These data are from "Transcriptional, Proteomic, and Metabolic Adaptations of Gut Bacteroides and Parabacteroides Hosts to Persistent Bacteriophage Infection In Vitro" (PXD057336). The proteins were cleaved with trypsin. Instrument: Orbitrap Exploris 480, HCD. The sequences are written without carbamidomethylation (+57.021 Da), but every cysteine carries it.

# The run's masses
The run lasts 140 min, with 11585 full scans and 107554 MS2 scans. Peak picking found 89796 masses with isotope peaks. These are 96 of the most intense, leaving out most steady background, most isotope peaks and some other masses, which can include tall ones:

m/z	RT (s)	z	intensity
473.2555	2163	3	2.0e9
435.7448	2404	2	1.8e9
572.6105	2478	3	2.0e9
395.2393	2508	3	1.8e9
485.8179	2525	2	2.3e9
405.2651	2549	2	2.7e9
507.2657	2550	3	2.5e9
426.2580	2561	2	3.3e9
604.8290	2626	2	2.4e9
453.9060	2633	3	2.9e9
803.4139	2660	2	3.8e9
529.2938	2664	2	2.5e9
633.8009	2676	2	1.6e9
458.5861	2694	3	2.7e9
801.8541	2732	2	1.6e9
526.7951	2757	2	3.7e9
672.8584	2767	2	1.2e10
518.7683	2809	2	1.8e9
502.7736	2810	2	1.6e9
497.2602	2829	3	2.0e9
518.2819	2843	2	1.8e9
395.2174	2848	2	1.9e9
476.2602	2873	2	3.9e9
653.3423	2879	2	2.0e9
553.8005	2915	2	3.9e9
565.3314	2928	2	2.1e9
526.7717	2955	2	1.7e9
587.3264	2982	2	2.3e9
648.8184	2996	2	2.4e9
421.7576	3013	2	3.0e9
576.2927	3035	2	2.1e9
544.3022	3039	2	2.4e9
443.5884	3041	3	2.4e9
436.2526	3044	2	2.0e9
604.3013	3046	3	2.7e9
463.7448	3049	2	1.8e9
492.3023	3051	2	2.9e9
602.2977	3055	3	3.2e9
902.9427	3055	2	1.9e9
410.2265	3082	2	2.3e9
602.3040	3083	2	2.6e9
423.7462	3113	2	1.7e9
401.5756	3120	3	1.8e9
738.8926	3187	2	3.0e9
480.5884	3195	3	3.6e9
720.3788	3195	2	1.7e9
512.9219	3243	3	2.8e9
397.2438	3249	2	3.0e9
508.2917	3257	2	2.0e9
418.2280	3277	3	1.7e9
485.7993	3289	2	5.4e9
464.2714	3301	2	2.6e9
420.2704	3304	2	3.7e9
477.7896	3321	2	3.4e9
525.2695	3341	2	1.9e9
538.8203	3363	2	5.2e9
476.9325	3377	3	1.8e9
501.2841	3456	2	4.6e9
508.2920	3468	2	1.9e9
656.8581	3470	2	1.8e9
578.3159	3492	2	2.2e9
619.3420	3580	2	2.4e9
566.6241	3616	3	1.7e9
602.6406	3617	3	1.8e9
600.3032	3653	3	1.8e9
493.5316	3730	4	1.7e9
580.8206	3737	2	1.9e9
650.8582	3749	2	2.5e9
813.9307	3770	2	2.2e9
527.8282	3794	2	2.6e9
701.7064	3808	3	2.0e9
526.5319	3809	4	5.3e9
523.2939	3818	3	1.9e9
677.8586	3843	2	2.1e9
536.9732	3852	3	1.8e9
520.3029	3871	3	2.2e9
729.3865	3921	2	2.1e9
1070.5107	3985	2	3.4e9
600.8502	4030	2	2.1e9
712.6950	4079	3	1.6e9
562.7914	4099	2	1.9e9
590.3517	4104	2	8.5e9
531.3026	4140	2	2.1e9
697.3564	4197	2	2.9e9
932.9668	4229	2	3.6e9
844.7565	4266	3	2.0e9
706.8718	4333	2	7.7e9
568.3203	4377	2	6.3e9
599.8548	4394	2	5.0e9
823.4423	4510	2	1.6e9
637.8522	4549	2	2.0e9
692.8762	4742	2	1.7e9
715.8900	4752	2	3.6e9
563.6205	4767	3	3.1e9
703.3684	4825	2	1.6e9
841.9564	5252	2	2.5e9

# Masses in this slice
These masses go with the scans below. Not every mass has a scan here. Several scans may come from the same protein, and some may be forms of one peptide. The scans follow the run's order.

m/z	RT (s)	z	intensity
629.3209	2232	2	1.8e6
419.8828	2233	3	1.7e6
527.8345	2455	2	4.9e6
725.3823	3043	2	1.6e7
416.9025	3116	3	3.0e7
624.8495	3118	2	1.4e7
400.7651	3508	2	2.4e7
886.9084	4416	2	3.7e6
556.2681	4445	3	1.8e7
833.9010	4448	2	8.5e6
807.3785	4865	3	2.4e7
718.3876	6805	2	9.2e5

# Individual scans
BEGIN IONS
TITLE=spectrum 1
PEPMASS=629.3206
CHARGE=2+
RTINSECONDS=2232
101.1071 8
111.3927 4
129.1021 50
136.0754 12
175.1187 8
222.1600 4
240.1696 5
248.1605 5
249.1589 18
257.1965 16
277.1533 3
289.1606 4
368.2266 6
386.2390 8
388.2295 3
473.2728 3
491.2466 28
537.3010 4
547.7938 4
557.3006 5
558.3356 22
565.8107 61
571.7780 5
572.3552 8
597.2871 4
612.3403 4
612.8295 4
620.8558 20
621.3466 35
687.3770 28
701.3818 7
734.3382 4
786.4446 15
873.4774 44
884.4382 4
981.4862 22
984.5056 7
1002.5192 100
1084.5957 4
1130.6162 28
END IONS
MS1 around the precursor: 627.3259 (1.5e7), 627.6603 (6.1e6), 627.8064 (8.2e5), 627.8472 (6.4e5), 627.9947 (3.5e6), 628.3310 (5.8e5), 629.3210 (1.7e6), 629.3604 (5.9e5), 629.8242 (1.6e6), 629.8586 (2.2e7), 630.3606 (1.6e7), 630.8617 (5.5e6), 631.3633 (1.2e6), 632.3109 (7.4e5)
Call: YLPSKEYETK (90%)
From: AAA family ATPase (DWX27_07270, A0AAQ0LQ53, Bacteroides intestinalis)
Assignments: 101.1071 K immonium | 129.1021 y1-H2O | 136.0754 Y immonium | 248.1605 y2 | 249.1589 a2 | 277.1533 b2 | 491.2466 y8(2+) | 547.7938 y9(2+) | 884.4382 y7 | 981.4862 y8
Probable co-eluting peptide: KKESVEGLVNR, charge 2, m/z 629.86; its peaks: 175.1187 y1 | 257.1965 b2 | 289.1606 y2 | 386.2390 b3 | 388.2295 y3 | 473.2728 b4 | 558.3356 y5 | 687.3770 y6 | 701.3818 b6 | 786.4446 y7 | 873.4774 y8 | 1002.5192 y9 | 1084.5957 b10 | 1130.6162 y10

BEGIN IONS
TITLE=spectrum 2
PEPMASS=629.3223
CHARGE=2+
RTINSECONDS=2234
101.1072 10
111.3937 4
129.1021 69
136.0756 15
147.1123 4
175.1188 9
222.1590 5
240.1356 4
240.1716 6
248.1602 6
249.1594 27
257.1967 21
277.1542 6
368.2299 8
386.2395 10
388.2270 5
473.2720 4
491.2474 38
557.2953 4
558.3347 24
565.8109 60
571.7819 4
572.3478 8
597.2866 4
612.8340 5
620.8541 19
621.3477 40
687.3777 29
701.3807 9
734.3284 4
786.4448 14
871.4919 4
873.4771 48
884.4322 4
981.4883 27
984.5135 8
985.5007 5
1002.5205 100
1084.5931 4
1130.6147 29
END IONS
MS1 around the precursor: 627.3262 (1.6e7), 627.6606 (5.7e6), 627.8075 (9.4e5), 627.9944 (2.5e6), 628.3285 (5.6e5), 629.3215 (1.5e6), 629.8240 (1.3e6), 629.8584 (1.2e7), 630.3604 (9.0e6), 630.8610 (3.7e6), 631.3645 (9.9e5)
The same precursor as scan 1 and at about the same time. Shared peaks include scan 1's b2, y2, y7, y8 and y8(2+).
Call: YLPSKEYETK (90%)
From: AAA family ATPase (DWX27_07270, A0AAQ0LQ53, Bacteroides intestinalis)
Assignments: 101.1072 K immonium | 129.1021 y1-H2O | 136.0756 Y immonium | 147.1123 y1 | 248.1602 y2 | 249.1594 a2 | 277.1542 b2 | 491.2474 y8(2+) | 884.4322 y7 | 981.4883 y8
Probable co-eluting peptide: KKESVEGLVNR, charge 2, m/z 629.86; its peaks: 175.1188 y1 | 257.1967 b2 | 386.2395 b3 | 388.2270 y3 | 473.2720 b4 | 558.3347 y5 | 687.3777 y6 | 701.3807 b6 | 786.4448 y7 | 871.4919 b8 | 873.4771 y8 | 1002.5205 y9 | 1084.5931 b10 | 1130.6147 y10

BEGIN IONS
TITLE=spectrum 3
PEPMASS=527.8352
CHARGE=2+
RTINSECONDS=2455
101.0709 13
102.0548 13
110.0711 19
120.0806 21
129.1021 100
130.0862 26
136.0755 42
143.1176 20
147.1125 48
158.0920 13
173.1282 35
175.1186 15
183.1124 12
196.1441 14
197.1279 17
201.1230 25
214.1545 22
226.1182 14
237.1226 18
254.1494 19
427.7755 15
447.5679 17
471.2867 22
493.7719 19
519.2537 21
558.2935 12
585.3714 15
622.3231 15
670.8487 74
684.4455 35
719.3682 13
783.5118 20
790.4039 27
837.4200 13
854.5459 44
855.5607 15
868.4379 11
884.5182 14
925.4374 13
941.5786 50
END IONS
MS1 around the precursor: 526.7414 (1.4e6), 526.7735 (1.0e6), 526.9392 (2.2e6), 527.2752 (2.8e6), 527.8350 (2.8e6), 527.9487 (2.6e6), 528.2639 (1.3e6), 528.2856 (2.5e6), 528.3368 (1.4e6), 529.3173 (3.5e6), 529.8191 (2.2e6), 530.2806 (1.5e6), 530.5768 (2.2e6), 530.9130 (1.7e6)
Call: no confident match

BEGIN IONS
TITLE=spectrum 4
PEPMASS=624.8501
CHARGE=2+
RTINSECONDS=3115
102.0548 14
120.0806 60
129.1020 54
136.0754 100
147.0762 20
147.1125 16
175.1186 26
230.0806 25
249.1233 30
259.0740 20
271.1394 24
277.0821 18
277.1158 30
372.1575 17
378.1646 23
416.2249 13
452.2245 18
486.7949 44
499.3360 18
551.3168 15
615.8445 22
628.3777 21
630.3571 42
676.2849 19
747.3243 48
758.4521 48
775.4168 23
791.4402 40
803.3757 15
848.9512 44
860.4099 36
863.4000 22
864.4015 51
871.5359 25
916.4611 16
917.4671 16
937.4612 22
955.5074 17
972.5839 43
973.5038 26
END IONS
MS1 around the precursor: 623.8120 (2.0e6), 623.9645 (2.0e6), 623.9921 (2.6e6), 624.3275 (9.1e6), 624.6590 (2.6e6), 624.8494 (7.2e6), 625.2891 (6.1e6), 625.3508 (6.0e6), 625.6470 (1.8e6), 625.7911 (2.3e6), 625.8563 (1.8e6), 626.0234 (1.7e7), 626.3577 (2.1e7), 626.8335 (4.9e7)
Call: FETLKNELVR (99%)
From: Uncharacterized protein (DWX27_21145, A0A415NDH1, Bacteroides intestinalis)
Assignments: 102.0548 E immonium | 120.0806 F immonium | 175.1186 y1 | 249.1233 a2 | 277.1158 b2 | 378.1646 b3 | 486.7949 y8(2+) | 551.3168 y9(2+) | 615.8445 precursor-H2O(2+) | 630.3571 y5 | 758.4521 y6 | 871.5359 y7 | 972.5839 y8
Probable co-eluting peptide: SSFNRPNLYYEVRPK, charge 3, m/z 623.99; its peaks: 147.1125 y1 | 499.3360 y4 | 628.3777 y5 | 791.4402 y6 | 803.3757 b7 | 916.4611 b8

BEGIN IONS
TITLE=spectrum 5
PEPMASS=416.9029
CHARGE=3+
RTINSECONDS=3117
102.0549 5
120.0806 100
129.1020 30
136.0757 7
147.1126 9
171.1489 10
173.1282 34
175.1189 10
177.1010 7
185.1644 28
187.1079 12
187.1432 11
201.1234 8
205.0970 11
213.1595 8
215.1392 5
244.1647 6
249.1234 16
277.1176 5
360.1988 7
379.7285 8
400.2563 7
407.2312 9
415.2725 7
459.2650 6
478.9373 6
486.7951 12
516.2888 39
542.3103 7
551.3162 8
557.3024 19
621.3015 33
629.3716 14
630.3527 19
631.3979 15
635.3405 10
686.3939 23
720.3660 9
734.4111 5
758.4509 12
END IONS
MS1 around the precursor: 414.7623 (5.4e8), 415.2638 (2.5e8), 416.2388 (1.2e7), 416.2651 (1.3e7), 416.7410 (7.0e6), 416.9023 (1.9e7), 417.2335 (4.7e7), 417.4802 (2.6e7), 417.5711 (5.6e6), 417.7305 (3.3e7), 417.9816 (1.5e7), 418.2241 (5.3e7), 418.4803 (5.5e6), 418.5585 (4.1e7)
The same neutral mass as scan 4, in a different charge state and at about the same time. Shared peaks include that scan's b2, y1, y5, y6, y8(2+) and y9(2+).
Call: FETLKNELVR (99%)
From: Uncharacterized protein (DWX27_21145, A0A415NDH1, Bacteroides intestinalis)
Assignments: 102.0549 E immonium | 120.0806 F immonium | 175.1189 y1 | 249.1234 a2 | 277.1176 b2 | 379.7285 y6(2+) | 486.7951 y8(2+) | 542.3103 y9-H2O(2+) | 551.3162 y9(2+) | 630.3527 y5 | 758.4509 y6
Probable co-eluting peptide: FGLGVQGR, charge 2, m/z 417.23; its peaks: 205.0970 b2 | 360.1988 y3 | 459.2650 y4 | 516.2888 y5 | 629.3716 y6 | 686.3939 y7

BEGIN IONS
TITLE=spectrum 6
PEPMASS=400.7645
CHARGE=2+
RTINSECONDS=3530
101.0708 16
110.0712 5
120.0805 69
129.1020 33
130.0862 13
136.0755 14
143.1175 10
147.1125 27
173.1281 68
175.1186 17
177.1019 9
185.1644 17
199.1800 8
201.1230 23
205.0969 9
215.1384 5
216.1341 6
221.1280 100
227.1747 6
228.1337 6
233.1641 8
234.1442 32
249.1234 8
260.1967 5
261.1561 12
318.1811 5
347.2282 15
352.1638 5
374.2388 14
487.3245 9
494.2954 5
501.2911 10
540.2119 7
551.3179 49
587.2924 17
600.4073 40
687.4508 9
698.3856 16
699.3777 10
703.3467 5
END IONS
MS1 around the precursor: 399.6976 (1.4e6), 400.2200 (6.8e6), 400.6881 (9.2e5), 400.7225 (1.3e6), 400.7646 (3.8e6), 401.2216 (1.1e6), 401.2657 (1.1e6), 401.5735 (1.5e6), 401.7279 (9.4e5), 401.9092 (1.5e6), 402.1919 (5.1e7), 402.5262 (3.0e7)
Call: TVLILGGK (95%)
From: UDP-N-acetylmuramoylalanine--D-glutamate ligase (murD, A0AB37M9X7, Bacteroides intestinalis)
Assignments: 129.1020 y1-H2O | 130.0862 y1-NH3 | 147.1125 y1 | 173.1281 a2 | 201.1230 b2 | 228.1337 int(LGG) | 261.1561 y3 | 374.2388 y4 | 487.3245 y5 | 600.4073 y6
Probable co-eluting peptide: TFGFISK, charge 2, m/z 400.22; its peaks: 234.1442 y2 | 249.1234 b2 | 347.2282 y3 | 494.2954 y4 | 551.3179 y5 | 698.3856 y6

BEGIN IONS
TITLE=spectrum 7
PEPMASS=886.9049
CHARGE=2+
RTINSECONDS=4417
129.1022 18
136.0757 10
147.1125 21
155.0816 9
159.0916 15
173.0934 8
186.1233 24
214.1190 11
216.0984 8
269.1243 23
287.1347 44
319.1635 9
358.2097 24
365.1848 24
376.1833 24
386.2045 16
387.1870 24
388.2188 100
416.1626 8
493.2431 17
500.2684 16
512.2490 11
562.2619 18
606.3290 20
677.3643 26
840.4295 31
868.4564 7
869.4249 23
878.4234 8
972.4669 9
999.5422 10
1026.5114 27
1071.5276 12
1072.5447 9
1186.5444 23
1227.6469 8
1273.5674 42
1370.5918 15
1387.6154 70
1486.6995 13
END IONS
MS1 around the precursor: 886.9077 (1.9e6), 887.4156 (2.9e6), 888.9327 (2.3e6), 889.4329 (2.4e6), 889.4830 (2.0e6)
Call: ATNVNSCWYALQSMK (99%)
From: UDP-N-acetylmuramoylalanine--D-glutamate ligase (murD, A0AB37M9X7, Bacteroides intestinalis)
Assignments: 129.1022 y1-H2O | 136.0757 Y immonium | 147.1125 y1 | 155.0816 b2-H2O | 159.0916 W immonium | 173.0934 b2 | 186.1233 int(NV-CO) | 214.1190 int(NV) | 216.0984 int(TN) | 269.1243 b3-H2O | 287.1347 b3 | 358.2097 a4 | 365.1848 y3 | 386.2045 b4 | 493.2431 y4 | 606.3290 y5 | 677.3643 y6 | 840.4295 y7 | 1026.5114 y8 | 1186.5444 y9 | 1273.5674 y10 | 1370.5918 y11-NH3 | 1387.6154 y11 | 1486.6995 y12

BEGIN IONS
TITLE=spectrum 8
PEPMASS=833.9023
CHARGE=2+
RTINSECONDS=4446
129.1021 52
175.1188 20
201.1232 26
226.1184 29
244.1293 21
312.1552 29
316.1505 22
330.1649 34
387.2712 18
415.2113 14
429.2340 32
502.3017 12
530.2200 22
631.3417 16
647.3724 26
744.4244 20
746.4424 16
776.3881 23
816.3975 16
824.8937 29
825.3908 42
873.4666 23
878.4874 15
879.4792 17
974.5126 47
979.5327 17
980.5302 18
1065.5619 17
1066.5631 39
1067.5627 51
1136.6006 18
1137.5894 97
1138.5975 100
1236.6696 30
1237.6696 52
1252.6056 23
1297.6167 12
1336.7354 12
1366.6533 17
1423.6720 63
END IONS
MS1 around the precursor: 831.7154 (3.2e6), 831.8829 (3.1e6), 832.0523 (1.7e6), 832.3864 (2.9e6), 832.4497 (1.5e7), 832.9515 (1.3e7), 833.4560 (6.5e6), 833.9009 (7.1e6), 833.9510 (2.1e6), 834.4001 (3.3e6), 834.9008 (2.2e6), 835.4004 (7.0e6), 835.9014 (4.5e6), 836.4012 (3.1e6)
Call: DKGNDYTEIEDLVR (99%)
From: UDP-N-acetylmuramoylalanine--D-glutamate ligase (murD, A0AB37M9X7, Bacteroides intestinalis)
Assignments: 175.1188 y1 | 226.1184 b2-H2O | 244.1293 b2 | 387.2712 y3 | 502.3017 y4 | 530.2200 b5 | 631.3417 y5 | 744.4244 y6 | 776.3881 y13(2+) | 824.8937 precursor-H2O(2+) | 825.3908 precursor-NH3(2+) | 873.4666 y7 | 974.5126 y8 | 1137.5894 y9 | 1138.5975 y9 isotope | 1252.6056 y10 | 1366.6533 y11 | 1423.6720 y12
Probable co-eluting peptide: LSEVVASTMVGGATLTK, charge 2, m/z 832.45; its peaks: 201.1232 b2 | 330.1649 b3 | 429.2340 b4 | 647.3724 y7 | 746.4424 y8 | 1065.5619 y11 | 1136.6006 y12

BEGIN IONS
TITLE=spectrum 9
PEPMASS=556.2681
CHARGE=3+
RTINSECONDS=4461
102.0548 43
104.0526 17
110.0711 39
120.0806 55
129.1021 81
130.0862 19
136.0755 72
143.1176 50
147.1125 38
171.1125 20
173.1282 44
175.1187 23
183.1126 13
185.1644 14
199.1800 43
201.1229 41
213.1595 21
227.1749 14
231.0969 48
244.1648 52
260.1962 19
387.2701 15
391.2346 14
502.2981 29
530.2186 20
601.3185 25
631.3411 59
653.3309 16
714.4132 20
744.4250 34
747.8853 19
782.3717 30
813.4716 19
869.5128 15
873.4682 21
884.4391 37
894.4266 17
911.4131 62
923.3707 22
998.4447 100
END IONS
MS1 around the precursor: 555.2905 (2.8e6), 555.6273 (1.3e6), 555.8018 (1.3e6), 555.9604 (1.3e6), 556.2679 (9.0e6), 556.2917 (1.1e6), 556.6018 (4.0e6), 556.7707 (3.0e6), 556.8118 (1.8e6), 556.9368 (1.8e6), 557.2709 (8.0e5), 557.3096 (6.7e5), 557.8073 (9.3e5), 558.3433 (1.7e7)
Same neutral mass as scan 8, at another charge and at about the same time. Recurring here: scan 8's b5, y1, y3, y4, y5, y6 and y7.
Call: DKGNDYTEIEDLVR (99%)
From: UDP-N-acetylmuramoylalanine--D-glutamate ligase (murD, A0AB37M9X7, Bacteroides intestinalis)
Assignments: 102.0548 E immonium | 136.0755 Y immonium | 175.1187 y1 | 387.2701 y3 | 502.2981 y4 | 530.2186 b5 | 631.3411 y5 | 744.4250 y6 | 873.4682 y7 | 923.3707 b8
Probable co-eluting peptide: ISEEDFFPK, charge 2, m/z 556.27; its peaks: 147.1125 y1 | 201.1229 b2 | 244.1648 y2 | 391.2346 y3 | 653.3309 y5 | 782.3717 y6 | 911.4131 y7 | 998.4447 y8

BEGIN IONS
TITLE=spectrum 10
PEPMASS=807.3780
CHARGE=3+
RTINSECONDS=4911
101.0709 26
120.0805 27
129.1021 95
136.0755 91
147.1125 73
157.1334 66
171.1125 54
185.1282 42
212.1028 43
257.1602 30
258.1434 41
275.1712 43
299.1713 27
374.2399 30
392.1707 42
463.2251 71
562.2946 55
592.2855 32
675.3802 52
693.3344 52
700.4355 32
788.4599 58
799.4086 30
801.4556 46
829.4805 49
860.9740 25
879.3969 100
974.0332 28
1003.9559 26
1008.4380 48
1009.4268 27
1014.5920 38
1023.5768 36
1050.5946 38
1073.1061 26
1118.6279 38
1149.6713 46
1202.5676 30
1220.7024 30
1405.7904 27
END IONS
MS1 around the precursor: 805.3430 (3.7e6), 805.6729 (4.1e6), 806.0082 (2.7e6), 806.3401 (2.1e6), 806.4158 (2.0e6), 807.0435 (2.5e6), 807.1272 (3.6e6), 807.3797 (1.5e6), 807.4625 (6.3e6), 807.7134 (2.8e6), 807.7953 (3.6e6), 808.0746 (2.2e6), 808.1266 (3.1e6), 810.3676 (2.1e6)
Call: AVLPNPQDLGENYEGETSIGCR via the M+1 peak (90%)
From: Saccharopine dehydrogenase family protein (DW712_03710, A0A414LIG6, Bacteroides intestinalis)
Assignments: 101.0709 Q immonium | 136.0755 Y immonium | 171.1125 b2 | 258.1434 int(SIG) | 392.1707 y3 | 592.2855 y5 | 693.3344 y6 | 879.3969 y8 | 1008.4380 y9
Probable co-eluting peptide: AIEEPLRQIVANAGKEGAVVVQK, charge 3, m/z 807.13; its peaks: 147.1125 y1 | 185.1282 b2 | 275.1712 y2 | 374.2399 y3 | 700.4355 y7 | 829.4805 y8 | 1014.5920 y10 | 1050.5946 b9 | 1220.7024 b11

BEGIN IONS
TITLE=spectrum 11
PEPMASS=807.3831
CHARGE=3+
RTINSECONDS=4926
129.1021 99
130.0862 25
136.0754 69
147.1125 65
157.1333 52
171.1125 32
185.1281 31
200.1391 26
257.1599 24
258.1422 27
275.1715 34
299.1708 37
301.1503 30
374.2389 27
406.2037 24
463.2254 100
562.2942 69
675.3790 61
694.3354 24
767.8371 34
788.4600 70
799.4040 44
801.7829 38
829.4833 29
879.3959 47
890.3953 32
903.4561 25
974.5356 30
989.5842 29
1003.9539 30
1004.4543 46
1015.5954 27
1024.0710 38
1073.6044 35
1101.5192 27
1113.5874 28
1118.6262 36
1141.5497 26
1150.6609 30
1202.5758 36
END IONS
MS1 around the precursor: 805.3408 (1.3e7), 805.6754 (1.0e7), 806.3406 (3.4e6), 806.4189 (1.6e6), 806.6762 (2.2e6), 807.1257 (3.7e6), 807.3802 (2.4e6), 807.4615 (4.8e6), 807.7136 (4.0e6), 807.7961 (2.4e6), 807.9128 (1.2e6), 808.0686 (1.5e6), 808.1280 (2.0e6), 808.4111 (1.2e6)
Call: VSNIDLSSDNAYSDLCDYIKK (60%)
From: Uncharacterized protein (DWX27_21145, A0A415NDH1, Bacteroides intestinalis), if the peptide is right
Assignments: 129.1021 y1-H2O | 130.0862 y1-NH3 | 136.0754 Y immonium | 147.1125 y1 | 301.1503 b3 | 1003.9539 y17(2+) | 1004.4543 y17(2+) isotope | 1141.5497 y9

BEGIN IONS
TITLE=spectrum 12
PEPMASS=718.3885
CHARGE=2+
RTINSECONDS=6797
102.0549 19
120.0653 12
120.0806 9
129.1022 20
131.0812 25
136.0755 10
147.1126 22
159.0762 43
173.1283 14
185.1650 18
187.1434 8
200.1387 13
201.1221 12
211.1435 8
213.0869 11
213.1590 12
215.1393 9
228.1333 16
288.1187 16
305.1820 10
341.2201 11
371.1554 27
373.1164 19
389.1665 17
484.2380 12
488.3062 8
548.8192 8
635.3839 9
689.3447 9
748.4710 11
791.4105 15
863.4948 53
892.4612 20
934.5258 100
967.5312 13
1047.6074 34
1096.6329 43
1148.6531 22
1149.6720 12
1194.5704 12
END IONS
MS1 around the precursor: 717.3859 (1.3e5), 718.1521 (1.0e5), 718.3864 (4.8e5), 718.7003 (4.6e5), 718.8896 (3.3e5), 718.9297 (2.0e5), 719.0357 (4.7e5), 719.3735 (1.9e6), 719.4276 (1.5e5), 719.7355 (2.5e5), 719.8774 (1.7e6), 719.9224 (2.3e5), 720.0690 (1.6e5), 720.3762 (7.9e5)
Call: SAETIADLFELVK (99%)
From: Acyl carrier protein (DWX27_10325, A0A412P9G1, Bacteroides intestinalis)
Assignments: 102.0549 E immonium | 120.0806 F immonium | 129.1022 y1-H2O | 131.0812 a2 | 147.1126 y1 | 159.0762 b2 | 185.1650 int(LV-CO) | 187.1434 int(TI-CO) | 213.1590 int(LV) | 215.1393 int(TI) | 288.1187 b3 | 371.1554 b4-H2O | 389.1665 b4 | 484.2380 b5-H2O | 488.3062 y4 | 863.4948 y7 | 934.5258 y8 | 1047.6074 y9 | 1148.6531 y10

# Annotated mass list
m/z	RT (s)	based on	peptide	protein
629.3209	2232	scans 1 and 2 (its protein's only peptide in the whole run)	YLPSKEYETK	AAA family ATPase (A0AAQ0LQ53) (rests on one peptide)
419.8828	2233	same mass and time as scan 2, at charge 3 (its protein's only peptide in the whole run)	YLPSKEYETK	AAA family ATPase (A0AAQ0LQ53) (rests on one peptide)
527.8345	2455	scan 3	unknown	-
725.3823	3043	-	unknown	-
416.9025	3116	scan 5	FETLKNELVR	Uncharacterized protein (A0A415NDH1)
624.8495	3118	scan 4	FETLKNELVR	Uncharacterized protein (A0A415NDH1)
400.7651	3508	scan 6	TVLILGGK	murD
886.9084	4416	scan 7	ATNVNSCWYALQSMK	murD
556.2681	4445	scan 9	DKGNDYTEIEDLVR	murD
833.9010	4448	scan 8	DKGNDYTEIEDLVR	murD
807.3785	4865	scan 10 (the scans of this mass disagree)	AVLPNPQDLGENYEGETSIGCR via the M+1 peak	Saccharopine dehydrogenase family protein (A0A414LIG6)
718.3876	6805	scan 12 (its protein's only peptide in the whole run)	SAETIADLFELVK	Acyl carrier protein (A0A412P9G1) (rests on one peptide)

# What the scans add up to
- Scans 6, 7, 8 and 9: 3 peptides of UDP-N-acetylmuramoylalanine--D-glutamate ligase (murD, A0AB37M9X7, Bacteroides intestinalis). These scans cover residues 326-340 and 343-364 of its 444 residues.